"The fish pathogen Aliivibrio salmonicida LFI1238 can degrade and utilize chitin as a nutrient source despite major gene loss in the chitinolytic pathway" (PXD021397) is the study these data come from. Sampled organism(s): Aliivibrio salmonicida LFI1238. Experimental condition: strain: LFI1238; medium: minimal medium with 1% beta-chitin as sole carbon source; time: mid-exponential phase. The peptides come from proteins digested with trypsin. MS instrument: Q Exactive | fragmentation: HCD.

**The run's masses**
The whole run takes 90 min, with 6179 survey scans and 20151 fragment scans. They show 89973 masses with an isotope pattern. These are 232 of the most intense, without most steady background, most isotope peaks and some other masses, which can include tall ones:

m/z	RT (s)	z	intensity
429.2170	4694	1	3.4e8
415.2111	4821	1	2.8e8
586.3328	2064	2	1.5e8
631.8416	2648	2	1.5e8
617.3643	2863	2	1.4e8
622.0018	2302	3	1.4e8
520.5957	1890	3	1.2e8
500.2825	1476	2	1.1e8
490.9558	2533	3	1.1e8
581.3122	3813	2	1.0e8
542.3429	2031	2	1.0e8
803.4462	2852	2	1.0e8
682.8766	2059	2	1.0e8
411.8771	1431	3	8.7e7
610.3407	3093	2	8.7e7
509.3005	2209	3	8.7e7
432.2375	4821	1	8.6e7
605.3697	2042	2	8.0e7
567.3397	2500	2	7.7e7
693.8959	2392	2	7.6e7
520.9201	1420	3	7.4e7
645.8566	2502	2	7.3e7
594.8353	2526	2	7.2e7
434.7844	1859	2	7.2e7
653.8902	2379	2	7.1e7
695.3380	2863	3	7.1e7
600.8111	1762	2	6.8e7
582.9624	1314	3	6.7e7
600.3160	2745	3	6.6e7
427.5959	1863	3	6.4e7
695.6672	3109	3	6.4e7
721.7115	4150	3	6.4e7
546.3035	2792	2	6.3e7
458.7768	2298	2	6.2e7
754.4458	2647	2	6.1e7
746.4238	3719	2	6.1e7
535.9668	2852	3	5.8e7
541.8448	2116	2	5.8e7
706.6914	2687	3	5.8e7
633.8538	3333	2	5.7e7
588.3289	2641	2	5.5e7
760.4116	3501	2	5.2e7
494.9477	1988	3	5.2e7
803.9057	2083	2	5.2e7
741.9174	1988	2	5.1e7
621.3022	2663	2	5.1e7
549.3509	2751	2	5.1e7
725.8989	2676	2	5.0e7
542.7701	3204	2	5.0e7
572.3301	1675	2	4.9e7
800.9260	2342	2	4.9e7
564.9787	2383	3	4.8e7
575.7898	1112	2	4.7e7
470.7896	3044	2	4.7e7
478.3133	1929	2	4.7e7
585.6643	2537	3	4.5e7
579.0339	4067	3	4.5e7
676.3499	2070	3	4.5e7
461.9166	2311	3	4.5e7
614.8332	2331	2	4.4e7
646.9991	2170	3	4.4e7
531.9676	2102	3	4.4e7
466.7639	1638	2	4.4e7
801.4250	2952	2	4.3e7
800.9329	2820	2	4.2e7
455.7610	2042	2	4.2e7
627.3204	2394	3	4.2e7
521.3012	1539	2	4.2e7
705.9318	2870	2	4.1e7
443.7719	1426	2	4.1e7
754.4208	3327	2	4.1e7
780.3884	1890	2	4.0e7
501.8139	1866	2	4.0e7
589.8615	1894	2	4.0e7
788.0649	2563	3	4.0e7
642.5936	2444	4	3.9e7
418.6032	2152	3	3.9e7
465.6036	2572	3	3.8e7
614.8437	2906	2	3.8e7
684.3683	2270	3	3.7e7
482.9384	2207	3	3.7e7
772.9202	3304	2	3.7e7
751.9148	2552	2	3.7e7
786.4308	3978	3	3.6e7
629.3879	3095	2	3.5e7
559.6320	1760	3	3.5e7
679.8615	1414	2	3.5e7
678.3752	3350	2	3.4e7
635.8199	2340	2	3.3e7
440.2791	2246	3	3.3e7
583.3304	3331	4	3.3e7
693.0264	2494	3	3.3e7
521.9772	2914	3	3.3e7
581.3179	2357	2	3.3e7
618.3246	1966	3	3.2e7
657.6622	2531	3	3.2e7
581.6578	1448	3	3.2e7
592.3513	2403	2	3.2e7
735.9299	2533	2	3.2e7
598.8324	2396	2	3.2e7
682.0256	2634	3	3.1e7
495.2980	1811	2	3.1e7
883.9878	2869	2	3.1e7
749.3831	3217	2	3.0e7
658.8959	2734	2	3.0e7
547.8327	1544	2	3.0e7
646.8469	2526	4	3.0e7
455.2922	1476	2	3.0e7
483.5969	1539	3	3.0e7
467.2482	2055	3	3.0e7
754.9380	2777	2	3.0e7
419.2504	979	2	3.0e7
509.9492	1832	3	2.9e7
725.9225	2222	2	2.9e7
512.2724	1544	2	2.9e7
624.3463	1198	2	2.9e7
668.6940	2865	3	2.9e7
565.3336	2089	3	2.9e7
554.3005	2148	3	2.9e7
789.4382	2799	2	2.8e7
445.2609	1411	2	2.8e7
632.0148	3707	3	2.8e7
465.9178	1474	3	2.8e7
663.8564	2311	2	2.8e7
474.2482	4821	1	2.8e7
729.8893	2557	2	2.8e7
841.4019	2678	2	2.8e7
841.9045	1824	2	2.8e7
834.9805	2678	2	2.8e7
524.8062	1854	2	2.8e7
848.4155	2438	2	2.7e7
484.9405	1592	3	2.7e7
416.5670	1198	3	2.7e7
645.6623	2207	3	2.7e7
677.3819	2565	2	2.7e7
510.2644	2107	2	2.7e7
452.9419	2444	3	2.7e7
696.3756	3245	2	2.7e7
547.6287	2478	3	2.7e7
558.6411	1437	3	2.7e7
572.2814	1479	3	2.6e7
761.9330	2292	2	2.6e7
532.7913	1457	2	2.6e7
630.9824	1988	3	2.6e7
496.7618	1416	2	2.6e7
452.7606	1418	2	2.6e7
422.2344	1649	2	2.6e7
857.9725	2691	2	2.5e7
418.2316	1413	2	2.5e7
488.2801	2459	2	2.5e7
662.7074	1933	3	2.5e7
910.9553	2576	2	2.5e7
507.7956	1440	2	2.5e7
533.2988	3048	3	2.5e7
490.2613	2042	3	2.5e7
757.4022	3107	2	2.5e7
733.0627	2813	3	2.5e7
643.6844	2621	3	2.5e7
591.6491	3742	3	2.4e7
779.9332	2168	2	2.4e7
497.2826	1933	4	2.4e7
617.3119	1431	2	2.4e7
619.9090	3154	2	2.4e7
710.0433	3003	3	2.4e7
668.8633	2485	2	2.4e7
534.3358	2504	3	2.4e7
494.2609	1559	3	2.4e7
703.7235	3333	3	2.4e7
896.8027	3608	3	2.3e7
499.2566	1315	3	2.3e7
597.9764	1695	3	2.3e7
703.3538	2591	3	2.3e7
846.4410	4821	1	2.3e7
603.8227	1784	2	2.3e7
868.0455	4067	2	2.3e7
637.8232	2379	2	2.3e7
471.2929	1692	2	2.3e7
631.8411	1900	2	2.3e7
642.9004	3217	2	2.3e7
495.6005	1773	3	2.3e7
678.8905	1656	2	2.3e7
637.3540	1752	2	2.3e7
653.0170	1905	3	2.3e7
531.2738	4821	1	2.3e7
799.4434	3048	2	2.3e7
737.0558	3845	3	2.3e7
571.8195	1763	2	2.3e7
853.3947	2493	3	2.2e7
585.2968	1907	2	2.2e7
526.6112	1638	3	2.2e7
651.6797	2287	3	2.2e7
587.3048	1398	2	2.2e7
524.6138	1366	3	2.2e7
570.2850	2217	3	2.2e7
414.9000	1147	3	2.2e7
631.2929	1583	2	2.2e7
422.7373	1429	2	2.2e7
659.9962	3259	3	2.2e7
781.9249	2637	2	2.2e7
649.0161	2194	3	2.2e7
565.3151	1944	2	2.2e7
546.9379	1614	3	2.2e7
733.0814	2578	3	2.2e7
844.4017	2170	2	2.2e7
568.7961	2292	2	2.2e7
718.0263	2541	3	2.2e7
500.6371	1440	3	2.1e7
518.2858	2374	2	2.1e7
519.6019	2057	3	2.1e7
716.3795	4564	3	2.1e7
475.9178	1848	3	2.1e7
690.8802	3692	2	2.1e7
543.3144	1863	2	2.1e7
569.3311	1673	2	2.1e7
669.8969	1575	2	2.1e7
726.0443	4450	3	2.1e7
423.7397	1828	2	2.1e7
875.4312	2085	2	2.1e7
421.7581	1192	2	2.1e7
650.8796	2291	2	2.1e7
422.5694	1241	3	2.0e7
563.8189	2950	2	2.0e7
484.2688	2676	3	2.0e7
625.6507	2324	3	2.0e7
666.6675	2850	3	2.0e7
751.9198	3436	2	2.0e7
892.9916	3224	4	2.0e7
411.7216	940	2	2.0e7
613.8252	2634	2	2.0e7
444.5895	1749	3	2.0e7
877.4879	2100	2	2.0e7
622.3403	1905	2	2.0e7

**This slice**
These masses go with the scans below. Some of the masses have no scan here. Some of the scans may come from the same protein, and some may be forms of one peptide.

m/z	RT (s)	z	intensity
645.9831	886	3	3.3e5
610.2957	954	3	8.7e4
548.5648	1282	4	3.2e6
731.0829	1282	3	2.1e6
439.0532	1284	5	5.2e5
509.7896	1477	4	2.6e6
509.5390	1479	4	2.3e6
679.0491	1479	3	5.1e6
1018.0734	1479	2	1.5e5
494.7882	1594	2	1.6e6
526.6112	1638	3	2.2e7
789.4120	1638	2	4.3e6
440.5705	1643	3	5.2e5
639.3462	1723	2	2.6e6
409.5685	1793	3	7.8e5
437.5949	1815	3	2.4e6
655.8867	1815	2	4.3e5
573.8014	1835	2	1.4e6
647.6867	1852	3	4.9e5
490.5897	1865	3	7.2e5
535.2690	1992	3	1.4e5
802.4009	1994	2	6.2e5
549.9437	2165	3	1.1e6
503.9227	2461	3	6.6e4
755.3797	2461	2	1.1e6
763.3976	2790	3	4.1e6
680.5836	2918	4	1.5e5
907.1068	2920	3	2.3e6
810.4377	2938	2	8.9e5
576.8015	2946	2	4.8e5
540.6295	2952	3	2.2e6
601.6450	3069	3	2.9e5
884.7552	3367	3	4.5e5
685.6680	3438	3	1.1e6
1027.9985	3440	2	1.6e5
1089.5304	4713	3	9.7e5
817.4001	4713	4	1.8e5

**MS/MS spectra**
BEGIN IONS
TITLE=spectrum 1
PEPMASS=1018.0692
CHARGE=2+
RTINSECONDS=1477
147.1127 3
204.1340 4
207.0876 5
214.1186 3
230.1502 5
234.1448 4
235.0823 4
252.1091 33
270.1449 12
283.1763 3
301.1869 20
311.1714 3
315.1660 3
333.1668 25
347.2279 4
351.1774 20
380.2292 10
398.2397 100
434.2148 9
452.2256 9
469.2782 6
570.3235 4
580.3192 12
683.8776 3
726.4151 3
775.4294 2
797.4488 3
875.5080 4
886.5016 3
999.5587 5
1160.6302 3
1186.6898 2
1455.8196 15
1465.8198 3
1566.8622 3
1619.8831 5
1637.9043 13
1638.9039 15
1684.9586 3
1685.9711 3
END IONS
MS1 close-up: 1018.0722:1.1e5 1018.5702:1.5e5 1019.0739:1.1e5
Matched peaks: 147.1127 y1 | 204.1340 y2 | 214.1186 int NV | 230.1502 int TK | 235.0823 b2-NH3 | 252.1091 b2 | 270.1449 int TAP | 283.1763 y3-H2O | 301.1869 y3 | 315.1660 int NVT | 333.1668 b3-H2O | 351.1774 b3 | 380.2292 y4-H2O | 398.2397 y4 | 434.2148 b4-H2O | 452.2256 b4 | 469.2782 y5 | 570.3235 y6 | 580.3192 b5 | 683.8776 b13^2+ | 726.4151 y8 | 775.4294 b15-NH3^2+ | 797.4488 y9 | 875.5080 b8 | 1160.6302 y12 | 1455.8196 y15 | 1465.8198 b14 | 1566.8622 b15 | 1619.8831 b16-H2O | 1637.9043 b16 | 1638.9039 b16 isotope | 1684.9586 y17 | 1685.9711 y17 isotope
What it could be: {"HNVTKPVVSYIAGVTAPPGK": "secure, 99%"}
From: Succinate--CoA ligase [ADP-forming] subunit alpha (sucD, B6EHV7)

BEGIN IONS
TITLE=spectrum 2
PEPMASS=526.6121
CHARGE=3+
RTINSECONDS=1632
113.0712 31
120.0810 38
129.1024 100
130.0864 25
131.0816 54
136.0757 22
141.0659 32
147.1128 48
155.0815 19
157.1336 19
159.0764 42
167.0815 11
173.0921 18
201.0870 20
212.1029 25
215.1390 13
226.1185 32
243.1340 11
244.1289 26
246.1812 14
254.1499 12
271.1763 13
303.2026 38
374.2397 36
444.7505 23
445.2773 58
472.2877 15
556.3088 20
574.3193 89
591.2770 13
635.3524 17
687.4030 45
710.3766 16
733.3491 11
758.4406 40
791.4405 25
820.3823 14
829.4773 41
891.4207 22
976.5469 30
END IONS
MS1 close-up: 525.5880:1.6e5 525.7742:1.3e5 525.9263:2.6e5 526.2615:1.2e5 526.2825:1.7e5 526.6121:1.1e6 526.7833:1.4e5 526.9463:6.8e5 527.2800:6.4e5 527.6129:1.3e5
Matched peaks: 120.0810 imm F | 129.1024 y1-H2O | 130.0864 y1-NH3 | 131.0816 a2 | 141.0659 b2-H2O | 147.1128 y1 | 155.0815 int TA-H2O | 159.0764 b2 | 173.0921 int TA | 201.0870 int AE | 212.1029 b3-H2O | 215.1390 int LE-CO | 243.1340 int LE | 244.1289 int DK | 246.1812 y2 | 303.2026 y3 | 374.2397 y4 | 445.2773 y5 | 556.3088 y6-H2O | 574.3193 y6 | 687.4030 y7 | 710.3766 y14^2+ | 758.4406 y8 | 820.3823 b8 | 829.4773 y9 | 891.4207 b9 | 976.5469 y10
What it could be: {"GTAEDKFAALEAAGVK": "secure, 99%"}
From: Succinate--CoA ligase [ADP-forming] subunit alpha (sucD, B6EHV7)

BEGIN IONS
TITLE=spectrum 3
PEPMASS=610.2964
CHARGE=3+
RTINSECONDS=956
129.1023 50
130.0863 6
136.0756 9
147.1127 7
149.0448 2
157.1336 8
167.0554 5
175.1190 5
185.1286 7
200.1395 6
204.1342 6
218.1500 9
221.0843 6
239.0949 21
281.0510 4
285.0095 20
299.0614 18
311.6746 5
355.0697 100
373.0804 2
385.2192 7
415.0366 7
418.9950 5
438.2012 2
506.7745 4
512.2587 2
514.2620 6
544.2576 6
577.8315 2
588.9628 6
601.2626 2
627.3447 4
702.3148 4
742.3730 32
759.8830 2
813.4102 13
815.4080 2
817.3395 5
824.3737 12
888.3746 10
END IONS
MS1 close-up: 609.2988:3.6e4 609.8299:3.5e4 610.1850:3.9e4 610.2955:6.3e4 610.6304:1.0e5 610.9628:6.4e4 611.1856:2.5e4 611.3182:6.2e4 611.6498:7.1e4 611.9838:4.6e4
Matched peaks: 129.1023 y1-H2O | 130.0863 y1-NH3 | 136.0756 imm Y | 147.1127 y1 | 204.1342 y2 | 385.2192 b3 | 438.2012 y4 | 506.7745 b9^2+ | 512.2587 y10-CH4SO^2+ | 514.2620 b4 | 544.2576 y10^2+ | 588.9628 precursor-CH4SO^3+ | 601.2626 y5 | 627.3447 b5 | 702.3148 y6 | 742.3730 b6 | 813.4102 b7 | 817.3395 y7 | 824.3737 y8-CH4SO | 888.3746 y8
What it could be: {"RIDELDAKADTYSM(ox)GK": "secure, 99%"}
From: Phage shock protein A (pspA, B6ERA4)

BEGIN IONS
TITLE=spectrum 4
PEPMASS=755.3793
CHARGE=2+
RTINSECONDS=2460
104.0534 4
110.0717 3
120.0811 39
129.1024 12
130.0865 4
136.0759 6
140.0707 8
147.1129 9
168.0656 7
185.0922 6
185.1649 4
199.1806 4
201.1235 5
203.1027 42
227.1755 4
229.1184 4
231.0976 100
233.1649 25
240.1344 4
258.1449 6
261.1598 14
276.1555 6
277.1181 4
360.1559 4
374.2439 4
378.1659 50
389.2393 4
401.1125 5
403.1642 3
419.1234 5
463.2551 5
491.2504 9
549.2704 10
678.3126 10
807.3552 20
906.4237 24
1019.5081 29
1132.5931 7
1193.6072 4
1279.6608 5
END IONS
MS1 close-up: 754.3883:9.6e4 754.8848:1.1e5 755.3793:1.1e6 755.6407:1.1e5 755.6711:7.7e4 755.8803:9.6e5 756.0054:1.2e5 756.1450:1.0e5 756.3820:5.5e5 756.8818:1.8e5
Matched peaks: 120.0811 imm F | 129.1024 y1-H2O | 130.0865 y1-NH3 | 147.1129 y1 | 199.1806 int IL-CO | 201.1235 int VE-CO | 203.1027 a2 | 227.1755 int IL | 229.1184 int VE | 231.0976 b2 | 233.1649 int FI-CO | 258.1449 y2-H2O | 261.1598 int FI | 276.1555 y2 | 277.1181 int EF | 360.1559 b3-H2O | 374.2439 int FIL | 378.1659 b3 | 389.2393 y3 | 401.1125 int EEC(cam)-H2O | 403.1642 int EC(cam)I | 419.1234 int EEC(cam) | 463.2551 a4 | 491.2504 b4 | 549.2704 y4 | 678.3126 y5 | 807.3552 y6 | 906.4237 y7 | 1019.5081 y8 | 1132.5931 y9 | 1279.6608 y10
What it could be: {"TEFILVEEC(cam)IEK": "secure, 99%"}
From: Phage shock protein A (pspA, B6ERA4)

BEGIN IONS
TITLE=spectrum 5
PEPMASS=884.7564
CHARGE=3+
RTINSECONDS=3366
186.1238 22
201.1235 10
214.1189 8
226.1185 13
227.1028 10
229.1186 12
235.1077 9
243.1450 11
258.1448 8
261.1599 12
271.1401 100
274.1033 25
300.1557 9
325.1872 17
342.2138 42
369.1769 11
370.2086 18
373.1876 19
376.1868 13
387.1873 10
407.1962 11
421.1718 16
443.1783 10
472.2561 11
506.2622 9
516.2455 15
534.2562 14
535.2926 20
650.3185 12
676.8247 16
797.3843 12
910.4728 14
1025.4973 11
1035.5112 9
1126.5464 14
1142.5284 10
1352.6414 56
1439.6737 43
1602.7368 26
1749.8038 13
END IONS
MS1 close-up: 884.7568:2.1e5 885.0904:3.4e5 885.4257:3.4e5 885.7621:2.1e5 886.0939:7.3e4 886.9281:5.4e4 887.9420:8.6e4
Matched peaks: 186.1238 int NV-CO | 201.1235 int DL-CO | 214.1189 int NV | 227.1028 int PE | 229.1186 int DL | 235.1077 int FS | 243.1450 a3 | 258.1448 y2-H2O | 261.1599 int LF | 271.1401 b3 | 274.1033 int SAD | 300.1557 int ADL | 342.2138 a4 | 370.2086 b4 | 376.1868 int DLF | 387.1873 int SADL | 407.1962 y3 | 421.1718 int FSAD | 443.1783 int PETD | 535.2926 y4 | 650.3185 y5 | 676.8247 y11^2+ | 797.3843 y6 | 910.4728 y7 | 1025.4973 y8 | 1126.5464 y9 | 1352.6414 y11 | 1439.6737 y12 | 1602.7368 y13 | 1749.8038 y14
What it could be: {"VGNVFSADLFYSPETDLFDKMEK": "secure, 99%"}
From: Purine nucleoside phosphorylase DeoD-type (deoD, B6ER81)

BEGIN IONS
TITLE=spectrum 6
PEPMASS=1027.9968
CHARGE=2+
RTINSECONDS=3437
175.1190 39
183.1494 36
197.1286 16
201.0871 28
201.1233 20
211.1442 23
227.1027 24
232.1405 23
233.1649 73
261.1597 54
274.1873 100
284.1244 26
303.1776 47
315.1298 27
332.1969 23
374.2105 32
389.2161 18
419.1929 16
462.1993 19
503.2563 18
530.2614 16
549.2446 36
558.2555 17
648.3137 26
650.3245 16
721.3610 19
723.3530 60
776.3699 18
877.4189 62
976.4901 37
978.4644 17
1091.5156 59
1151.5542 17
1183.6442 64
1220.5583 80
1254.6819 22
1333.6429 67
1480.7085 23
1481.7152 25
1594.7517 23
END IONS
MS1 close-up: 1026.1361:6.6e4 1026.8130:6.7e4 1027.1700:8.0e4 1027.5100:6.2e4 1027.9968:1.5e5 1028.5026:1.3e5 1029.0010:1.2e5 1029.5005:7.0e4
Matched peaks: 175.1190 y1 | 201.0871 int AE | 201.1233 int VT | 233.1649 a2 | 261.1597 b2 | 274.1873 y2 | 315.1298 int AEN | 332.1969 b3 | 389.2161 y3 | 462.1993 int AENF | 549.2446 y4 | 558.2555 b5-NH3 | 648.3137 y5 | 776.3699 y6 | 877.4189 y7 | 976.4901 y8 | 1091.5156 y9 | 1220.5583 y10 | 1333.6429 y11 | 1480.7085 y12 | 1481.7152 y12 isotope | 1594.7517 y13
What it could be: {"FIAENFLEDVTQVC(cam)DVR": "secure, 99%"}
From: Purine nucleoside phosphorylase DeoD-type (deoD, B6ER81)

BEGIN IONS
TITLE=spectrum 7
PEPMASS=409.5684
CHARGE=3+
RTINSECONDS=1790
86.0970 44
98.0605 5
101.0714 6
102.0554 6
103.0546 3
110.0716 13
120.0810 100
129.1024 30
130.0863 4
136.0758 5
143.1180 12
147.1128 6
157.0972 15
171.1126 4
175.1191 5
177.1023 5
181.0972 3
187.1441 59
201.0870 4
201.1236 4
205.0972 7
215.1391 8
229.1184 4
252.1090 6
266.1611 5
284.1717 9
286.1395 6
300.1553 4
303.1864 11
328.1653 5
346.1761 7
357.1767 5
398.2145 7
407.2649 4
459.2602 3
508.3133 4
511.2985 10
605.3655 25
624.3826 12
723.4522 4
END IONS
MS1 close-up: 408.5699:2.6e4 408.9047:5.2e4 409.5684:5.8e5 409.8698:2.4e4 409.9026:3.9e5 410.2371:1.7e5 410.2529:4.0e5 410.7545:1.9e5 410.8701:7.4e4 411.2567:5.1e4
Matched peaks: 86.0970 imm L/I | 102.0554 imm E | 110.0716 imm H | 120.0810 imm F | 129.1024 y1-H2O | 130.0863 y1-NH3 | 143.1180 int AV-CO | 147.1128 y1 | 157.0972 int GV | 171.1126 int AV | 177.1023 a2 | 201.0870 int EA | 201.1236 int VE-CO | 205.0972 b2 | 229.1184 int VE | 252.1090 int NH | 266.1611 y2-H2O | 284.1717 y2 | 286.1395 int GVE | 300.1553 int VEA | 357.1767 int GVEA | 398.2145 y3 | 511.2985 y4 | 624.3826 y5 | 723.4522 y6
What it could be: {"FGVEAVLLNHK": "secure, 99%"}
From: Uncharacterized protein (VSAL_I2060, B6EHT2)

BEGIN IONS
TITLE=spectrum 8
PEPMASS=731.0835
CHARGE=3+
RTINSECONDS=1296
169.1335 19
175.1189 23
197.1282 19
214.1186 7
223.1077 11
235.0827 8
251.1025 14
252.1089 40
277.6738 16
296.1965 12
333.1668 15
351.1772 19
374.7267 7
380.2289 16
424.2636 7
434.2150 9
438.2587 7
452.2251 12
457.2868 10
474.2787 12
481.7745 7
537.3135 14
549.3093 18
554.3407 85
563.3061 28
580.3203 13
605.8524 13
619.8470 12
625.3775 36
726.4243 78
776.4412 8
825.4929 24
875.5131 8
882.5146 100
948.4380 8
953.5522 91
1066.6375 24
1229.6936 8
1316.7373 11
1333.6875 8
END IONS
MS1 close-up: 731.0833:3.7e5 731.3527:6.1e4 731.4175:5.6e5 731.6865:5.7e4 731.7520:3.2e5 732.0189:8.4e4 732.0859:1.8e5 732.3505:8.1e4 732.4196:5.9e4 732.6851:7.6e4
Relative to scan 1, this peptide measures about 156.10 Da heavier. Recurring here: that scan's b2, b3, b4, b5 and b8. Moved by the same mass: scan 1's y3 to 457.2868 (y4 here), y4 to 554.3407 (y5 here), y5 to 625.3775 (y6 here), y6 to 726.4243 (y7 here), y8 to 882.5146 (y9 here).
Matched peaks: 169.1335 int PV-CO | 175.1189 y1 | 197.1282 int PV | 214.1186 int NV | 223.1077 int SY-CO | 235.0827 b2-NH3 | 251.1025 int SY | 252.1089 b2 | 277.6738 y5^2+ | 296.1965 int PVV | 333.1668 b3-H2O | 351.1772 b3 | 380.2289 int PPGK | 434.2150 b4-H2O | 438.2587 b8^2+ | 452.2251 b4 | 457.2868 y4 | 481.7745 b9^2+ | 537.3135 y5-NH3 | 554.3407 y5 | 563.3061 b10^2+ | 580.3203 b5 | 619.8470 b11^2+ | 625.3775 y6 | 726.4243 y7 | 776.4412 b7 | 825.4929 y8 | 875.5131 b8 | 882.5146 y9 | 953.5522 y10 | 1066.6375 y11 | 1229.6936 y12 | 1316.7373 y13
What it could be: {"HNVTKPVVSYIAGVTAPPGKR": "secure, 99%"}
From: Succinate--CoA ligase [ADP-forming] subunit alpha (sucD, B6EHV7)

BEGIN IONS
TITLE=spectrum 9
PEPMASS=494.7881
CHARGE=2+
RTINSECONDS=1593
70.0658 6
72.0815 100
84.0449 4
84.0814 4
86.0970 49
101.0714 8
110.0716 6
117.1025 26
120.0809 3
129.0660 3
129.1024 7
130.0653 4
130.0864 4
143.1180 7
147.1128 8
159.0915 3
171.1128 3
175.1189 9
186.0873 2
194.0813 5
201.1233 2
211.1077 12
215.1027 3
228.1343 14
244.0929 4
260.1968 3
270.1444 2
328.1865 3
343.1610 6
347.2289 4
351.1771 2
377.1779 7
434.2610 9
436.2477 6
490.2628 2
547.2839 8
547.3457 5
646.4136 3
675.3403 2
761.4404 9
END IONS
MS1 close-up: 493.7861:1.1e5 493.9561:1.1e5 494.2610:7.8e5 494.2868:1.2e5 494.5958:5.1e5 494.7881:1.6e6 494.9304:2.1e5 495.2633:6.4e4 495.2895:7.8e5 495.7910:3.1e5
Matched peaks: 72.0815 imm V | 84.0449 imm Q-NH3 | 84.0814 imm K-NH3 | 86.0970 imm L/I | 101.0714 imm Q | 129.1024 y1-H2O | 130.0864 y1-NH3 | 147.1128 y1 | 201.1233 int LS | 211.1077 b2-NH3 | 215.1027 int DV | 228.1343 b2 | 244.0929 int QD | 260.1968 y2 | 328.1865 int DVL | 343.1610 b3 | 347.2289 y3 | 434.2610 y4 | 436.2477 y8-H2O^2+ | 547.3457 y5 | 646.4136 y6 | 761.4404 y7
What it could be: {"VQDVLSSLK": "secure, 99%"}
From: Phage shock protein A (pspA, B6ERA4)
Probable second peptide in the scan: VNHWVGLGAGLSDR/3 at m/z 494.26, with 175.1189 y1 | 351.1771 b3 | 377.1779 y3 | 490.2628 y4 | 547.2839 y5 | 675.3403 y7

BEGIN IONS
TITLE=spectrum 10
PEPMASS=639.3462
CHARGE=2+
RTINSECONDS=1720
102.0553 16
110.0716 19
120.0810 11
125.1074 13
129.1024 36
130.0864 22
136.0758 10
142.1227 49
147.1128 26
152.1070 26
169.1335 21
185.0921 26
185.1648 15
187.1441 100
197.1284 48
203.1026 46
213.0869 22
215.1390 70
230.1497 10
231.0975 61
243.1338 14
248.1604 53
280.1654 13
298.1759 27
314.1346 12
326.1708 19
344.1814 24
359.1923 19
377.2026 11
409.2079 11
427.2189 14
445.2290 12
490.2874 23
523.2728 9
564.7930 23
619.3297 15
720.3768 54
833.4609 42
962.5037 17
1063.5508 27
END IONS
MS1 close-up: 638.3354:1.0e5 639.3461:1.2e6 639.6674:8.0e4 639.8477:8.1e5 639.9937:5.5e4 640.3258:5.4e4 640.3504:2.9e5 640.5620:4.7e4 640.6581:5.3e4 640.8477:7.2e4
Matched peaks: 102.0553 imm E | 129.1024 y1-H2O | 130.0864 y1-NH3 | 147.1128 y1 | 185.0921 int TT-H2O | 187.1441 a2 | 197.1284 b2-H2O | 203.1026 int TT | 213.0869 int TE-H2O | 215.1390 b2 | 230.1497 y2-H2O | 231.0975 int TE | 243.1338 int EL | 248.1604 y2 | 298.1759 b3-H2O | 326.1708 int TEL-H2O | 344.1814 int TEL | 359.1923 y3-H2O | 377.2026 y3 | 427.2189 b4-H2O | 445.2290 b4 | 490.2874 y4 | 523.2728 y9-H2O^2+ | 619.3297 y5 | 720.3768 y6 | 833.4609 y7 | 962.5037 y8 | 1063.5508 y9
What it could be: {"LTTELTELETK": "secure, 99%"}
From: Phage shock protein A (pspA, B6ERA4)

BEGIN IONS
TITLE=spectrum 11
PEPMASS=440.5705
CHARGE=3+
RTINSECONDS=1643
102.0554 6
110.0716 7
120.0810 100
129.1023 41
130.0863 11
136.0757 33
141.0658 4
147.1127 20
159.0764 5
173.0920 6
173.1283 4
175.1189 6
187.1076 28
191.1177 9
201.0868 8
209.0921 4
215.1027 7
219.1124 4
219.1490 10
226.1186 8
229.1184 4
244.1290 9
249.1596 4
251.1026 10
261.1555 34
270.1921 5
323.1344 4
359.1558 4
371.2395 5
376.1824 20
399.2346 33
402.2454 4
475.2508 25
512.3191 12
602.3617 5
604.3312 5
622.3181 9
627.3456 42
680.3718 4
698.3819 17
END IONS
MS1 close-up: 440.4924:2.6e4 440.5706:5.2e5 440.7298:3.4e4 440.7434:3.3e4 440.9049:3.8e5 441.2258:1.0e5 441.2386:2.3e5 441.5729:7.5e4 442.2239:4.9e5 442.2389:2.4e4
Matched peaks: 102.0554 imm E | 120.0810 imm F | 129.1023 y1-H2O | 130.0863 y1-NH3 | 147.1127 y1 | 187.1076 int VD-CO | 191.1177 b3-H2O^2+ | 215.1027 int VD | 219.1124 int AF | 229.1184 int ID | 244.1290 y2-NH3 | 261.1555 y2 | 270.1921 b2 | 359.1558 y3-NH3 | 371.2395 a3 | 376.1824 y3 | 399.2346 b3 | 475.2508 y4 | 512.3191 b4 | 622.3181 y5 | 627.3456 b5 | 680.3718 b6-H2O | 698.3819 b6
What it could be: {"RIEIDAFVDNK": "secure, 99%"}
From: Acetyltransferase (VSAL_II0846, B6ESB3)

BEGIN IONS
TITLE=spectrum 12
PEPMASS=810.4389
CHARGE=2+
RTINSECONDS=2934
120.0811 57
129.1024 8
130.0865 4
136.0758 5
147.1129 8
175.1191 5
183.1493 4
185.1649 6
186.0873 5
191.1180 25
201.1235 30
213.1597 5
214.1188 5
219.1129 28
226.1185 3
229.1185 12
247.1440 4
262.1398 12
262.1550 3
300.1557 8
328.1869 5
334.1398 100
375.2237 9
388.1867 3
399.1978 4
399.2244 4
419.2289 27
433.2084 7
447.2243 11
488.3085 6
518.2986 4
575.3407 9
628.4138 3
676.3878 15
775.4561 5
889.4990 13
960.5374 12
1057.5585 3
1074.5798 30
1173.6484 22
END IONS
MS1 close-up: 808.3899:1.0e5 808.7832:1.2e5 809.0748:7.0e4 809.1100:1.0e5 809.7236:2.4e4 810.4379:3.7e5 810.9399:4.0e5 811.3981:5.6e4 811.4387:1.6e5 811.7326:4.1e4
Matched peaks: 120.0811 imm F | 129.1024 y1-H2O | 130.0865 y1-NH3 | 147.1129 y1 | 185.1649 int IV-CO | 186.0873 int NA | 191.1180 a2 | 201.1235 int VT | 213.1597 int IV | 214.1188 int VN | 219.1129 b2 | 229.1185 int DI | 262.1398 y2 | 300.1557 int ADI | 328.1869 int DIV | 334.1398 b3 | 375.2237 y3 | 399.1978 int VNAN | 399.2244 int ADIV | 419.2289 a4 | 447.2243 b4 | 488.3085 y4 | 575.3407 y5 | 676.3878 y6 | 775.4561 y7 | 889.4990 y8 | 960.5374 y9 | 1057.5585 y10-NH3 | 1074.5798 y10 | 1173.6484 y11
What it could be: {"FADIVNANVTSLLDK": "secure, 99%"}
From: Phage shock protein A (pspA, B6ERA4)

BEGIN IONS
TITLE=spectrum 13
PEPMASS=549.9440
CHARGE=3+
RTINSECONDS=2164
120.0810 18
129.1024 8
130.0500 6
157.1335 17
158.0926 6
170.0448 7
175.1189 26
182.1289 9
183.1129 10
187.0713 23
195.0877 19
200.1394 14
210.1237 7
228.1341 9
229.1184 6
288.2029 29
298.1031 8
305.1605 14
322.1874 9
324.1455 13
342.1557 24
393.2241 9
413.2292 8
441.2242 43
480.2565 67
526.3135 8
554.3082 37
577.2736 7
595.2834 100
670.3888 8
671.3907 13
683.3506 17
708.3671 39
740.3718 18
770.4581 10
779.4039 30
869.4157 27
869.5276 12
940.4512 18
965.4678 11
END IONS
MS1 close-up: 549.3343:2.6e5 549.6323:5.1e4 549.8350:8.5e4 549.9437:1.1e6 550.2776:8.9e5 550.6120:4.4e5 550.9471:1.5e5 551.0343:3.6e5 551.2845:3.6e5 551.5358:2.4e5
Matched peaks: 120.0810 imm F | 158.0926 y1-NH3 | 175.1189 y1 | 187.0713 int EG | 195.0877 b2 | 229.1184 int ID | 305.1605 y2-NH3 | 322.1874 y2 | 324.1455 b3-H2O | 342.1557 b3 | 393.2241 y3 | 413.2292 a4 | 441.2242 b4 | 480.2565 y4 | 526.3135 a5 | 554.3082 b5 | 577.2736 y5-H2O | 595.2834 y5 | 683.3506 b6 | 708.3671 y6 | 740.3718 b7 | 779.4039 y7 | 869.4157 b8 | 940.4512 b9 | 965.4678 y9
What it could be: {"HGFVIEGEAIDSAFR": "secure, 99%"}
From: Acetyltransferase (VSAL_II0846, B6ESB3)

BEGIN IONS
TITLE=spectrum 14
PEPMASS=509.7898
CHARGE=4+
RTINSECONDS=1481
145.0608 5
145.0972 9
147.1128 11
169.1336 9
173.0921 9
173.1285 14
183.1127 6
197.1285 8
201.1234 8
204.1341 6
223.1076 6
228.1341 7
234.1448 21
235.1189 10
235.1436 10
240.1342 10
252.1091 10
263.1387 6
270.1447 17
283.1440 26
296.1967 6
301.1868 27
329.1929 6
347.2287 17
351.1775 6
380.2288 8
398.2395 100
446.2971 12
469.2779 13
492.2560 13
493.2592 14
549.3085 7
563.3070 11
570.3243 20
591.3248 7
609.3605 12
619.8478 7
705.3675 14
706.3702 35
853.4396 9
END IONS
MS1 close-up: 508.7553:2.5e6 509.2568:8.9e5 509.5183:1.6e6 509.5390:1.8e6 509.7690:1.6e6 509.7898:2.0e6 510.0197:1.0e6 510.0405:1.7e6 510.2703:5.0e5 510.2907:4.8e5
Matched peaks: 147.1128 y1 | 204.1341 y2 | 228.1341 int AGV | 235.1436 y5^2+ | 252.1091 b2 | 270.1447 int TAP | 296.1967 int PVV | 301.1868 y3 | 351.1775 b3 | 380.2288 y4-H2O | 398.2395 y4 | 469.2779 y5 | 563.3070 b10^2+ | 570.3243 y6 | 619.8478 b11^2+
What it could be: {"HNVTKPVVSYIAGVTAPPGK at M+1": "secure, 99%"}
From: Succinate--CoA ligase [ADP-forming] subunit alpha (sucD, B6EHV7)

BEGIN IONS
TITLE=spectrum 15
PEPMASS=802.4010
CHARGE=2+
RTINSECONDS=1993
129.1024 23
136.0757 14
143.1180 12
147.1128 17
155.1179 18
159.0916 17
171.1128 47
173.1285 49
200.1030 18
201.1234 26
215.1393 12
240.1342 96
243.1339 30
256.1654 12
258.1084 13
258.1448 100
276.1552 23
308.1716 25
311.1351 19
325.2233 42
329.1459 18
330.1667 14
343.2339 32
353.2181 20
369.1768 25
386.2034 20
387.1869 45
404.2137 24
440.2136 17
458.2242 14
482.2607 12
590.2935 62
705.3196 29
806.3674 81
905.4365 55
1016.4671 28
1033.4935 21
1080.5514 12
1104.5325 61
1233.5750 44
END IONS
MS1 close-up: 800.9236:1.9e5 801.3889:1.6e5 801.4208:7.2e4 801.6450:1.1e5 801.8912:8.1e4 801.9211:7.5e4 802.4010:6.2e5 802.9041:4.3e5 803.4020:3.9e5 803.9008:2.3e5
Matched peaks: 129.1024 y1-H2O | 143.1180 a2 | 147.1128 y1 | 159.0916 imm W | 171.1128 b2 | 173.1285 int SI-CO | 200.1030 int AQ | 201.1234 int SI | 215.1393 int IE-CO | 240.1342 b3-H2O | 243.1339 int IE | 258.1084 int QE | 258.1448 b3 | 276.1552 y2 | 311.1351 int EAQ-H2O | 329.1459 int EAQ | 330.1667 int SIE | 353.2181 b4-H2O | 386.2034 y3-H2O | 387.1869 y3-NH3 | 404.2137 y3 | 482.2607 b5-H2O | 590.2935 y4 | 705.3196 y5 | 806.3674 y6 | 905.4365 y7 | 1016.4671 y8-NH3 | 1033.4935 y8 | 1104.5325 y9 | 1233.5750 y10
What it could be: {"IGSIEAQVTDWQEK": "secure, 99%"}
From: Phage shock protein A (pspA, B6ERA4)

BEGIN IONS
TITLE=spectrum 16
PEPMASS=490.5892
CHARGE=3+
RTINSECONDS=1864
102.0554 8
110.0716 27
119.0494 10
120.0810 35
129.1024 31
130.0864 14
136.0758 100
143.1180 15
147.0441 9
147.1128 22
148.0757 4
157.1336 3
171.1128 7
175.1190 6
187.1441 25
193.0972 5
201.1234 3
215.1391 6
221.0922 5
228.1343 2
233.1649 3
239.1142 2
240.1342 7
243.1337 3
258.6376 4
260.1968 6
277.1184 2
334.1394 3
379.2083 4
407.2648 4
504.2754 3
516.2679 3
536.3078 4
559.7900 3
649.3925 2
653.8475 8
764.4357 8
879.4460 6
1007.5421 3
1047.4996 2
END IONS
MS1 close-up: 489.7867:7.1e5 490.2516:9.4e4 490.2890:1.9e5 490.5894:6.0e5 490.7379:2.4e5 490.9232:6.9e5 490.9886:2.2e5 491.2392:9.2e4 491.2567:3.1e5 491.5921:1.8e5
Matched peaks: 102.0554 imm E | 120.0810 imm F | 129.1024 y1-H2O | 130.0864 y1-NH3 | 136.0758 imm Y | 143.1180 int GL-CO | 147.1128 y1 | 171.1128 int GL | 193.0972 a2 | 215.1391 int LE-CO | 221.0922 b2 | 243.1337 int LE | 260.1968 y2 | 277.1184 int EF | 407.2648 y3 | 504.2754 y8^2+ | 536.3078 y4 | 559.7900 y9-H2O^2+ | 649.3925 y5 | 653.8475 y11^2+ | 879.4460 y7 | 1007.5421 y8
What it could be: {"YGLEKDDIEFIK": "secure, 99%"}
From: Uncharacterized protein (VSAL_I2060, B6EHT2)

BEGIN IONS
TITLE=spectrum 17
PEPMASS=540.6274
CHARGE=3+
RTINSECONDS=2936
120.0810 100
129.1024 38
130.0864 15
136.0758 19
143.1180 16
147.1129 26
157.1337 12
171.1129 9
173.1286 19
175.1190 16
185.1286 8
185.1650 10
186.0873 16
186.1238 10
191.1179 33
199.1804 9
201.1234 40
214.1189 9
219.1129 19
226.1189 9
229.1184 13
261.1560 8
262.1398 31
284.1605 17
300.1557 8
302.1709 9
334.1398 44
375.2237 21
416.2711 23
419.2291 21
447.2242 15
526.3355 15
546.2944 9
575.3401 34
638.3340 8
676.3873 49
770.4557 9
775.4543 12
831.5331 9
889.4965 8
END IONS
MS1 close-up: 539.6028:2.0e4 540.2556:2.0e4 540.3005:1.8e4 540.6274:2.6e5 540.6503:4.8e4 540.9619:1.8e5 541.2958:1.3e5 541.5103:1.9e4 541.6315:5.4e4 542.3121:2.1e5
The same neutral mass as scan 12, in a different charge state and at about the same time. Shared peaks include scan 12's b4, y1, y2, y3, y5, y6, y7 and y8.
Matched peaks: 120.0810 imm F | 129.1024 y1-H2O | 130.0864 y1-NH3 | 147.1129 y1 | 173.1286 int VT-CO | 186.0873 int NA | 186.1238 int VN-CO | 191.1179 a2 | 201.1234 int VT | 214.1189 int VN | 219.1129 b2 | 229.1184 int DI | 262.1398 y2 | 284.1605 int TSL-H2O | 300.1557 int ADI | 302.1709 int TSL | 334.1398 b3 | 375.2237 y3 | 419.2291 a4 | 447.2242 b4 | 546.2944 b5 | 575.3401 y5 | 676.3873 y6 | 775.4543 y7 | 889.4965 y8
What it could be: {"FADIVNANVTSLLDK": "secure, 99%"}
From: Phage shock protein A (pspA, B6ERA4)

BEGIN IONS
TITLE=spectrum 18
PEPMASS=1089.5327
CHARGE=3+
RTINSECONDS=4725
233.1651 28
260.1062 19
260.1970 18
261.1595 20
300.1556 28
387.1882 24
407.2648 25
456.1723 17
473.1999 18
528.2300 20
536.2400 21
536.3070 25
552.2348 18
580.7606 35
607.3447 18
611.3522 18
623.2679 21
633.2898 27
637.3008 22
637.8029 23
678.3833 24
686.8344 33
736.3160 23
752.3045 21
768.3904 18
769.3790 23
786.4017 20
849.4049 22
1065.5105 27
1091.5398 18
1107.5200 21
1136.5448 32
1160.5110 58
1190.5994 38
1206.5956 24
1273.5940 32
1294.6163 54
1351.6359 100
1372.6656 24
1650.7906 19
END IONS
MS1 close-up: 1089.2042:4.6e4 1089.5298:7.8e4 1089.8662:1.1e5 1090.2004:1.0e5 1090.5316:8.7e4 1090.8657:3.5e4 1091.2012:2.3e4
Matched peaks: 233.1651 a2 | 260.1970 y2 | 261.1595 b2 | 300.1556 int IGE | 407.2648 y3 | 528.2300 int PETEA | 536.3070 y4 | 607.3447 y5 | 633.2898 b5 | 678.3833 y6 | 1065.5105 y9 | 1136.5448 y10 | 1160.5110 b10 | 1273.5940 b11 | 1294.6163 y12 | 1351.6359 y13 | 1372.6656 b12 | 1650.7906 y16
What it could be: {"LFQEDPETEAIVMIGEIGGTAEEEAAEFIK": "secure, 99%"}
From: Succinate--CoA ligase [ADP-forming] subunit alpha (sucD, B6EHV7)

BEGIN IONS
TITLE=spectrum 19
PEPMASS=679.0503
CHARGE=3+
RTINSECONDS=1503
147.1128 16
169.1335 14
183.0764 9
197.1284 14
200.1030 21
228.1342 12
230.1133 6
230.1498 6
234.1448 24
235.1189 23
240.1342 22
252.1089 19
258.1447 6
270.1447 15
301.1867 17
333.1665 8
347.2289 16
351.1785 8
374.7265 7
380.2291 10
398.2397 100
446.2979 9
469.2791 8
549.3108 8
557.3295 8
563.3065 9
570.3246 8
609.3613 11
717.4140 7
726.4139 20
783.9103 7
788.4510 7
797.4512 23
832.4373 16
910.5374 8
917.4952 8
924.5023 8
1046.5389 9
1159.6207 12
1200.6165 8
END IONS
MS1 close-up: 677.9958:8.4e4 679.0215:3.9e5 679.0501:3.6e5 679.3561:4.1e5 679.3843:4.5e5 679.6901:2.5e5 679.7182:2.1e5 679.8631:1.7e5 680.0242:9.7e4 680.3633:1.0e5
The same neutral mass as scan 1, in a different charge state and at about the same time. Recurring here: that scan's b3, y1, y3, y4, y5, y6, y8 and y9.
Matched peaks: 147.1128 y1 | 169.1335 int PV-CO | 197.1284 int PV | 228.1342 int AGV | 230.1498 int TK | 252.1089 b2 | 270.1447 int TAP | 301.1867 y3 | 333.1665 b3-H2O | 351.1785 b3 | 380.2291 y4-H2O | 398.2397 y4 | 469.2791 y5 | 563.3065 b10^2+ | 570.3246 y6 | 726.4139 y8 | 797.4512 y9 | 910.5374 y10
What it could be: {"HNVTKPVVSYIAGVTAPPGK": "secure, 99%"}
From: Succinate--CoA ligase [ADP-forming] subunit alpha (sucD, B6EHV7)
Probable second peptide in the scan: GSINPHTKFESEVYVLSK/3 at m/z 679.02, with 234.1448 y2 | 258.1447 b3 | 347.2289 y3 | 446.2979 y4 | 609.3613 y5 | 924.5023 y8 | 1200.6165 y10

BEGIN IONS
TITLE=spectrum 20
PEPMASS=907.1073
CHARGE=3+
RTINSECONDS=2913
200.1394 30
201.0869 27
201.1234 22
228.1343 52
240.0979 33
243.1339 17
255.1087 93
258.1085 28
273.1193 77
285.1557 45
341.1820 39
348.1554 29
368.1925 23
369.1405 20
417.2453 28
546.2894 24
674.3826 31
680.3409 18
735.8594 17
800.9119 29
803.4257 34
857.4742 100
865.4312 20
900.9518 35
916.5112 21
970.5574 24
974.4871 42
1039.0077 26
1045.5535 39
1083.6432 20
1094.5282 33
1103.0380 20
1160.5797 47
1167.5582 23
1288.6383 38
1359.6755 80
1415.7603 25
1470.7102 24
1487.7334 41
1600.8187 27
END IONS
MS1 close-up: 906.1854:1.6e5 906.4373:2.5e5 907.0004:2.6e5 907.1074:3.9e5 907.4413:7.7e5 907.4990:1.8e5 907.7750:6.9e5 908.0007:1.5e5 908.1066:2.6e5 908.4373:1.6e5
Matched peaks: 201.0869 int AE | 201.1234 int SL | 240.0979 int EQ-H2O | 243.1339 int LE | 255.1087 b3-H2O | 258.1085 int EQ | 273.1193 b3 | 348.1554 int EFA | 368.1925 b4-H2O | 417.2453 y3 | 546.2894 y4 | 674.3826 y5 | 680.3409 y11^2+ | 735.8594 y12-NH3^2+ | 800.9119 y13^2+ | 803.4257 y6 | 865.4312 y14^2+ | 900.9518 y15^2+ | 916.5112 y7 | 974.4871 y16^2+ | 1039.0077 y17^2+ | 1045.5535 y8 | 1094.5282 y18-NH3^2+ | 1103.0380 y18^2+ | 1160.5797 y9 | 1167.5582 y19^2+ | 1288.6383 y10 | 1359.6755 y11 | 1470.7102 y12-NH3 | 1487.7334 y12 | 1600.8187 y13
What it could be: {"ANSLEQEFAELQAQDEIEKELER": "secure, 99%"}
From: Phage shock protein A (pspA, B6ERA4)

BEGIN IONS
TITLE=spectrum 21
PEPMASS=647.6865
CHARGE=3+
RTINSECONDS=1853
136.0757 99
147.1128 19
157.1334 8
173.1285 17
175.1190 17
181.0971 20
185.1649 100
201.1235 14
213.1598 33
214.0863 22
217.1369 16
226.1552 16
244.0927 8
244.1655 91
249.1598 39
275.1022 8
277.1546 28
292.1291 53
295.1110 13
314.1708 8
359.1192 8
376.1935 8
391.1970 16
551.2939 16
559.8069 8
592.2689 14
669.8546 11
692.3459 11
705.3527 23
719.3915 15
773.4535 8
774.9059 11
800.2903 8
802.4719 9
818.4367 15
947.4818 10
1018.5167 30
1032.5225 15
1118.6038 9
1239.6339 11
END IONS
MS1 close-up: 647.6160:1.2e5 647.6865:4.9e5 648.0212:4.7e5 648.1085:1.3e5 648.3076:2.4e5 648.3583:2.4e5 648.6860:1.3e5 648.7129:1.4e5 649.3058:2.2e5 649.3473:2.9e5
Matched peaks: 136.0757 imm Y | 147.1128 y1 | 173.1285 int SL-CO | 185.1649 a2 | 201.1235 int SL | 213.1598 b2 | 226.1552 y2-H2O | 244.0927 int DQ | 244.1655 y2 | 249.1598 y5-H2O^2+ | 277.1546 int IY | 292.1291 int YQ | 314.1708 int VVD | 391.1970 int YQV | 669.8546 y13^2+ | 705.3527 b13-NH3^2+ | 719.3915 y14^2+ | 774.9059 y15-NH3^2+ | 802.4719 y8 | 1239.6339 y12
What it could be: {"VIYQVVDQGHSLSSALPK": "probable, 90%"}
From: Ribosomal RNA small subunit methyltransferase B (rsmB, B6EP19)

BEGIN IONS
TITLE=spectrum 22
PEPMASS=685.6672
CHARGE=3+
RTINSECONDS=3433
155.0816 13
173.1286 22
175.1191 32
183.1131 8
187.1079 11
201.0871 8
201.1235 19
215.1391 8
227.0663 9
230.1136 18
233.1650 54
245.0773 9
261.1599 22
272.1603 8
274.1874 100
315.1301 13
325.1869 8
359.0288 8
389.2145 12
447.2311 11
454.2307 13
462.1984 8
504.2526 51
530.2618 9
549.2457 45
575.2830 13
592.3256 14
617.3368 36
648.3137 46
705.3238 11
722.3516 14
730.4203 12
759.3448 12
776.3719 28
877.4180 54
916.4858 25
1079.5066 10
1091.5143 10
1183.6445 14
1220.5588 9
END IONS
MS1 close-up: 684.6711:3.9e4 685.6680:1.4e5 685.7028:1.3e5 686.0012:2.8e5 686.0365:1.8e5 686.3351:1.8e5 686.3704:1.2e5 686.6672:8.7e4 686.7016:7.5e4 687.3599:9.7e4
The same neutral mass as scan 6, at another charge and at about the same time. Recurring here: scan 6's y2, y3, y4, y5, y6, y7, y9 and y10.
Matched peaks: 175.1191 y1 | 201.0871 int AE | 227.0663 int ED-H2O | 230.1136 int TQ | 233.1650 a2 | 245.0773 int ED | 261.1599 b2 | 274.1874 y2 | 315.1301 int AEN | 389.2145 y3 | 462.1984 int AENF | 549.2457 y4 | 575.2830 b5 | 648.3137 y5 | 705.3238 b6-NH3 | 722.3516 b6 | 759.3448 y6-NH3 | 776.3719 y6 | 877.4180 y7 | 1079.5066 b9 | 1091.5143 y9 | 1220.5588 y10
What it could be: {"FIAENFLEDVTQVC(cam)DVR": "secure, 99%"}
From: Purine nucleoside phosphorylase DeoD-type (deoD, B6ER81)
Probable second peptide in the scan: TVAAMDVLAPGIGEIIGGSQR/3 at m/z 685.70, with 201.1235 b2 | 272.1603 b3 | 447.2311 y4 | 504.2526 y5 | 617.3368 y6 | 730.4203 y7 | 916.4858 y9 | 1183.6445 y12

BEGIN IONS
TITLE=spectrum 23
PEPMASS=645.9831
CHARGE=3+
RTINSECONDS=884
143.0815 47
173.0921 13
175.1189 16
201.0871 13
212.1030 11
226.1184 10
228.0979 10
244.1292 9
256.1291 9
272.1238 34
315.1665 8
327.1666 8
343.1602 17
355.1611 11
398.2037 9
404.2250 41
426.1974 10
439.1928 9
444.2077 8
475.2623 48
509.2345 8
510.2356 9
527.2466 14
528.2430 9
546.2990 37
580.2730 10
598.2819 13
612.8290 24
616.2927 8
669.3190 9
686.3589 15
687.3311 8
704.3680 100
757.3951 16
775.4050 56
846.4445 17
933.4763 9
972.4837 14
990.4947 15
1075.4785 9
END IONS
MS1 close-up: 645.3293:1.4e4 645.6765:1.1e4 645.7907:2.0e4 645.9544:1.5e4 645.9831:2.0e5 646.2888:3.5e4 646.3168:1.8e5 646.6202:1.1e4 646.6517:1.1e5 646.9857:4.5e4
Matched peaks: 175.1189 y1 | 669.3190 b7-NH3 | 686.3589 b7 | 757.3951 b8
What it could be: {"ASTAQINALMSLDDDKSR": "outside chance, 25%"}
From: Type I toxin secretion system,ATP-binding protein (VSAL_II0060, B6EQ47), if the peptide is right

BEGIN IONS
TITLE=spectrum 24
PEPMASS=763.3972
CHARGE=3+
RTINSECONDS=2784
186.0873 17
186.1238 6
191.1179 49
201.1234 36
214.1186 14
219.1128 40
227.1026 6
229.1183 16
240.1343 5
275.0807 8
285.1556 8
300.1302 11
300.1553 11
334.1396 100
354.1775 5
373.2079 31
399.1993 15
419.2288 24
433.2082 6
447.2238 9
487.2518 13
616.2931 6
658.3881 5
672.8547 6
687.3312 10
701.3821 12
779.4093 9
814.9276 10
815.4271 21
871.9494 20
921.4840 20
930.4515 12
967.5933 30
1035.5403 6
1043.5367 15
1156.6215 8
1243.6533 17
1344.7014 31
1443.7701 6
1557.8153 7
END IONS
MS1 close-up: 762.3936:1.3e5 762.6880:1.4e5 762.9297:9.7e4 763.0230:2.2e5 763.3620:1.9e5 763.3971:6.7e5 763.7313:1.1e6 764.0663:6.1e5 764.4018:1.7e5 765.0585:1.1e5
Relative to scan 12, this peptide measures about 668.31 Da heavier. The peaks in common include scan 12's b2, b3 and b4. Shifted by that mass: that scan's y1 to 815.4271 (y7 here), y2 to 930.4515 (y8 here), y3 to 1043.5367 (y9 here), y4 to 1156.6215 (y10 here), y5 to 1243.6533 (y11 here).
Matched peaks: 186.0873 int NA | 186.1238 int VN-CO | 191.1179 a2 | 201.1234 int VT | 214.1186 int VN | 219.1128 b2 | 227.1026 int PE | 229.1183 int DI | 285.1556 int VNA | 300.1302 int NAN | 300.1553 int ADI | 334.1396 b3 | 373.2079 y3 | 399.1993 int VNAN | 419.2288 a4 | 447.2238 b4 | 487.2518 y4 | 616.2931 y5 | 672.8547 y12^2+ | 687.3312 y6 | 779.4093 y14^2+ | 814.9276 y15^2+ | 815.4271 y7 | 871.9494 y16^2+ | 921.4840 y17^2+ | 930.4515 y8 | 1035.5403 y19^2+ | 1043.5367 y9 | 1156.6215 y10 | 1243.6533 y11 | 1344.7014 y12 | 1443.7701 y13 | 1557.8153 y14
What it could be: {"FADIVNANVTSLLDKAENPEK": "secure, 99%"}
From: Phage shock protein A (pspA, B6ERA4)

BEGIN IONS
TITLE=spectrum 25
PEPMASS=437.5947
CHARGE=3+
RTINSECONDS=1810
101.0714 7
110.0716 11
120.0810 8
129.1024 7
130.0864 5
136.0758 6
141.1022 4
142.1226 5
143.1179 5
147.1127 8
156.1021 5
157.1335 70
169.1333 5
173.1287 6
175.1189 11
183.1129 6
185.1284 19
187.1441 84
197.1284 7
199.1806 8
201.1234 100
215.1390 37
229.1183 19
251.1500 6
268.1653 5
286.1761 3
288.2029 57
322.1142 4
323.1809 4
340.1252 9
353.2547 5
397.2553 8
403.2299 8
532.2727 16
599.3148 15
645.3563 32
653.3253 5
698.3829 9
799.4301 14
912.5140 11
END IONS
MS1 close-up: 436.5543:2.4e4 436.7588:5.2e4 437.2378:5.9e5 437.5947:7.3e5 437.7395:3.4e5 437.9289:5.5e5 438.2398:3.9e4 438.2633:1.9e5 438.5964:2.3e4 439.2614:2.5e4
Matched peaks: 110.0716 imm H | 129.1024 y1-H2O | 130.0864 y1-NH3 | 147.1127 y1 | 157.1335 a2 | 185.1284 b2 | 268.1653 b3-H2O | 286.1761 b3 | 322.1142 int SDH-H2O | 340.1252 int SDH | 397.2553 y3 | 599.3148 y5 | 698.3829 y6 | 799.4301 y7 | 912.5140 y8
What it could be: {"ALTILTVSDHIK": "secure, 99%"}
From: Purine nucleoside phosphorylase DeoD-type (deoD, B6ER81)

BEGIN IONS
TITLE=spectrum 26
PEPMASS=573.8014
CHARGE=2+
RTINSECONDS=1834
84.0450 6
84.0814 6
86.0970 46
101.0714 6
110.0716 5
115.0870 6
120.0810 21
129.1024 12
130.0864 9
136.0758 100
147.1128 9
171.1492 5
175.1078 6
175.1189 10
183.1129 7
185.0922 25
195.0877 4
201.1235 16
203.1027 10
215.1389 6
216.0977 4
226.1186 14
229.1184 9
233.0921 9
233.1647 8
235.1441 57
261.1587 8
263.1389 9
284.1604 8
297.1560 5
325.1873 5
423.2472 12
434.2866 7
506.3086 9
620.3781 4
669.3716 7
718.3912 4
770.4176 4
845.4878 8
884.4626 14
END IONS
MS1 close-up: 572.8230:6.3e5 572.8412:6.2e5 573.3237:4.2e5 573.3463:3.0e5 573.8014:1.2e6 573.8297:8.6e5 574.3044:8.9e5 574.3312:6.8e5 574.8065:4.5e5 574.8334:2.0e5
Matched peaks: 86.0970 imm L/I | 120.0810 imm F | 136.0758 imm Y | 175.1189 y1 | 216.0977 int NT | 233.1647 int FL-CO | 235.1441 a2 | 261.1587 int FL | 263.1389 b2 | 506.3086 y4 | 669.3716 y5 | 770.4176 y6 | 884.4626 y7
What it could be: {"YVNTYFLAR": "secure, 99%"}
From: Acetyltransferase (VSAL_II0846, B6ESB3)

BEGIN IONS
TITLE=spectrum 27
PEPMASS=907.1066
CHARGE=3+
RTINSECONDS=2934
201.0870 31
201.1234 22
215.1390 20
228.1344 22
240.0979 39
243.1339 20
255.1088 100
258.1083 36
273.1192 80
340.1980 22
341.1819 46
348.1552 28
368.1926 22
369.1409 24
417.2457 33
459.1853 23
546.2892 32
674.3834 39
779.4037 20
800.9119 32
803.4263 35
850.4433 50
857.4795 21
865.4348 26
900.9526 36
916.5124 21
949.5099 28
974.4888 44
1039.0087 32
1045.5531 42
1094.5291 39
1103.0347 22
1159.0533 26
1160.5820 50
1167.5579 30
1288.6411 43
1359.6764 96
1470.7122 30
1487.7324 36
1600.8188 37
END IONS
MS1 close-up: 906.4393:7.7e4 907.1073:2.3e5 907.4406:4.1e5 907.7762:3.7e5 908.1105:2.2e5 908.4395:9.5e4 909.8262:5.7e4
The same precursor as scan 20 and at about the same time. Recurring here: that scan's y13, y13^2+, y14^2+, y15^2+, y16^2+, y17^2+, y18^2+ and y19^2+.
Matched peaks: 201.0870 int AE | 201.1234 int SL | 215.1390 int LE-CO | 240.0979 int EQ-H2O | 243.1339 int LE | 255.1088 b3-H2O | 258.1083 int EQ | 273.1192 b3 | 348.1552 int EFA | 368.1926 b4-H2O | 417.2457 y3 | 546.2892 y4 | 674.3834 y5 | 800.9119 y13^2+ | 803.4263 y6 | 865.4348 y14^2+ | 900.9526 y15^2+ | 916.5124 y7 | 974.4888 y16^2+ | 1039.0087 y17^2+ | 1045.5531 y8 | 1094.5291 y18-NH3^2+ | 1103.0347 y18^2+ | 1159.0533 y19-NH3^2+ | 1160.5820 y9 | 1167.5579 y19^2+ | 1288.6411 y10 | 1359.6764 y11 | 1470.7122 y12-NH3 | 1487.7324 y12 | 1600.8188 y13
What it could be: {"ANSLEQEFAELQAQDEIEKELER": "secure, 99%"}
From: Phage shock protein A (pspA, B6ERA4)

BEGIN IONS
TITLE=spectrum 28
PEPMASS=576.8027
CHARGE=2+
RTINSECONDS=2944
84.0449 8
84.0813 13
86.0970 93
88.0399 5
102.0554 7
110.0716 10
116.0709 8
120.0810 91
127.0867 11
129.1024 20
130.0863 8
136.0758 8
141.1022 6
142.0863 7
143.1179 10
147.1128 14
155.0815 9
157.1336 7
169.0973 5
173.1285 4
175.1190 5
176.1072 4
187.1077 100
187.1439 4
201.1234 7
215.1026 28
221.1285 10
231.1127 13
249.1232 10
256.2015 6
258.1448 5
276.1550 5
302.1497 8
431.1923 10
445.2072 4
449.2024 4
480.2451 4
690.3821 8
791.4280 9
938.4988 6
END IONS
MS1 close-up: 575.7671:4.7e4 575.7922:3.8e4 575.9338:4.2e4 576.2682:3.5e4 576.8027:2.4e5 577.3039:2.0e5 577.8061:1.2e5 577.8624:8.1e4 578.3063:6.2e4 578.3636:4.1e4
Matched peaks: 84.0449 imm E-H2O | 84.0813 imm K-NH3 | 86.0970 imm L/I | 88.0399 a1 | 102.0554 imm E | 120.0810 imm F | 127.0867 int PG-CO | 129.1024 y1-H2O | 130.0863 y1-NH3 | 147.1128 y1 | 155.0815 int PG | 187.1077 a2 | 215.1026 b2 | 221.1285 int FT-CO | 231.1127 int FT-H2O | 249.1232 int FT | 258.1448 y2-H2O | 276.1550 y2 | 302.1497 int PGF | 431.1923 int PGFE | 445.2072 b4-H2O | 480.2451 y4 | 690.3821 y6 | 791.4280 y7 | 938.4988 y8
What it could be: {"DVFTLPGFEK": "secure, 99%"}
From: Ribosomal RNA small subunit methyltransferase B (rsmB, B6EP19)

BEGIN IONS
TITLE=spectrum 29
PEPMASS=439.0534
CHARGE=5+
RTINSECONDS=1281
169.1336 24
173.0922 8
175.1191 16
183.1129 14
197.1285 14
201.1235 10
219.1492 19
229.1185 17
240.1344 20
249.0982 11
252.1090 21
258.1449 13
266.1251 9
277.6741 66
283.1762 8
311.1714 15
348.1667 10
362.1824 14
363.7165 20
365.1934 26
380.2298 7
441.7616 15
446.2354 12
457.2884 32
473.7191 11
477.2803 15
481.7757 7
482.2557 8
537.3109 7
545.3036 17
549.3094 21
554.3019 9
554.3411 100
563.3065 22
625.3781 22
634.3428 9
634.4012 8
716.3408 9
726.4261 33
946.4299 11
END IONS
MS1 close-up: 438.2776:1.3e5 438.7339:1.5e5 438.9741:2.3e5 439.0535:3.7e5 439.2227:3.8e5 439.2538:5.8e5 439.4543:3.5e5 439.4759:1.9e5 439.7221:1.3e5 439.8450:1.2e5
Same neutral mass as scan 8, at another charge and at about the same time. Shared peaks include that scan's b9^2+, b10^2+, y1, y4, y5, y5^2+, y6 and y7.
Matched peaks: 169.1336 int PV-CO | 173.0922 int TA | 175.1191 y1 | 183.1129 int VT-H2O | 197.1285 int PV | 201.1235 int VT | 240.1344 int GVT-H2O | 252.1090 b2 | 258.1449 int GVT | 277.6741 y5^2+ | 283.1762 int PGK | 363.7165 y7^2+ | 380.2298 int PPGK | 441.7616 y9^2+ | 457.2884 y4 | 477.2803 y10^2+ | 481.7757 b9^2+ | 537.3109 y5-NH3 | 554.3019 b10-H2O^2+ | 554.3411 y5 | 563.3065 b10^2+ | 625.3781 y6 | 726.4261 y7
What it could be: {"HNVTKPVVSYIAGVTAPPGKR": "secure, 99%"}
From: Succinate--CoA ligase [ADP-forming] subunit alpha (sucD, B6EHV7)

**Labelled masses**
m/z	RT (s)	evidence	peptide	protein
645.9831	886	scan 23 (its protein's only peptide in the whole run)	ASTAQINALMSLDDDKSR (only a guess)	Type I toxin secretion system,ATP-binding protein (B6EQ47), if the peptide is right (rests on one peptide)
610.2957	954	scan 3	RIDELDAKADTYSM(ox)GK	pspA
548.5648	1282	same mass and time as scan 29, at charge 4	HNVTKPVVSYIAGVTAPPGKR	sucD
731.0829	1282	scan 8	HNVTKPVVSYIAGVTAPPGKR	sucD
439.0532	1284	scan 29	HNVTKPVVSYIAGVTAPPGKR	sucD
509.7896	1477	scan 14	HNVTKPVVSYIAGVTAPPGK at M+1	sucD
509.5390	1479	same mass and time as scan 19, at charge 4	HNVTKPVVSYIAGVTAPPGK	sucD
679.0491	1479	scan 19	HNVTKPVVSYIAGVTAPPGK	sucD
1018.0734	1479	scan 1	HNVTKPVVSYIAGVTAPPGK	sucD
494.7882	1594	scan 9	VQDVLSSLK	pspA
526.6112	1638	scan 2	GTAEDKFAALEAAGVK	sucD
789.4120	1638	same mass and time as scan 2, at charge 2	GTAEDKFAALEAAGVK	sucD
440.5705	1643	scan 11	RIEIDAFVDNK	Acetyltransferase (B6ESB3)
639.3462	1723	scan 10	LTTELTELETK	pspA
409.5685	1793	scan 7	FGVEAVLLNHK	Uncharacterized protein (B6EHT2)
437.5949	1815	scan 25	ALTILTVSDHIK	deoD
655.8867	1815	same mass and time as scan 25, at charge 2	ALTILTVSDHIK	deoD
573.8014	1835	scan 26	YVNTYFLAR	Acetyltransferase (B6ESB3)
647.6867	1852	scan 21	VIYQVVDQGHSLSSALPK	rsmB
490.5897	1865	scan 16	YGLEKDDIEFIK	Uncharacterized protein (B6EHT2)
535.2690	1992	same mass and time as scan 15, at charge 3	IGSIEAQVTDWQEK	pspA
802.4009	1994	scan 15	IGSIEAQVTDWQEK	pspA
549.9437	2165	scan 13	HGFVIEGEAIDSAFR	Acetyltransferase (B6ESB3)
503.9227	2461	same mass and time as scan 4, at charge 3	TEFILVEEC(cam)IEK	pspA
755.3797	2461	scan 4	TEFILVEEC(cam)IEK	pspA
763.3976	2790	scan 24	FADIVNANVTSLLDKAENPEK	pspA
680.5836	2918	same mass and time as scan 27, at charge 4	ANSLEQEFAELQAQDEIEKELER	pspA
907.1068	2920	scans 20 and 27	ANSLEQEFAELQAQDEIEKELER	pspA
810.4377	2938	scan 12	FADIVNANVTSLLDK	pspA
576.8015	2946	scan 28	DVFTLPGFEK	rsmB
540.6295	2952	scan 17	FADIVNANVTSLLDK	pspA
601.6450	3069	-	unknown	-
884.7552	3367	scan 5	VGNVFSADLFYSPETDLFDKMEK	deoD
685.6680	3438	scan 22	FIAENFLEDVTQVC(cam)DVR	deoD
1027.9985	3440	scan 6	FIAENFLEDVTQVC(cam)DVR	deoD
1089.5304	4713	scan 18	LFQEDPETEAIVMIGEIGGTAEEEAAEFIK	sucD
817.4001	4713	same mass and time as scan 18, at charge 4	LFQEDPETEAIVMIGEIGGTAEEEAAEFIK	sucD

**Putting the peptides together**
- Scans 1, 2, 8, 14, 18, 19 and 29: 4 peptides of Succinate--CoA ligase [ADP-forming] subunit alpha (sucD, B6EHV7). These scans cover residues 194-244 and 257-272 of its 290 residues.
- Scans 3, 4, 9, 10, 12, 15, 17, 20, 24 and 27: 8 peptides of Phage shock protein A (pspA, B6ERA4). These scans cover residues 7-27, 61-74, 97-128 and 174-212 of its 221 residues.
- Scans 5, 6, 22 and 25: 3 peptides of Purine nucleoside phosphorylase DeoD-type (deoD, B6ER81). These scans cover residues 28-44, 151-173 and 197-208 of its 236 residues.
- Scans 7 and 16: 2 peptides of Uncharacterized protein (VSAL_I2060, B6EHT2). These scans cover residues 41-52 and 81-91 of its 229 residues.
- Scans 11, 13 and 26: 3 peptides of Acetyltransferase (VSAL_II0846, B6ESB3). These scans cover residues 118-128, 137-151 and 155-163 of its 169 residues.
- Scans 21 and 28: 2 peptides of Ribosomal RNA small subunit methyltransferase B (rsmB, B6EP19). These scans cover residues 28-45 and 231-240 of its 444 residues.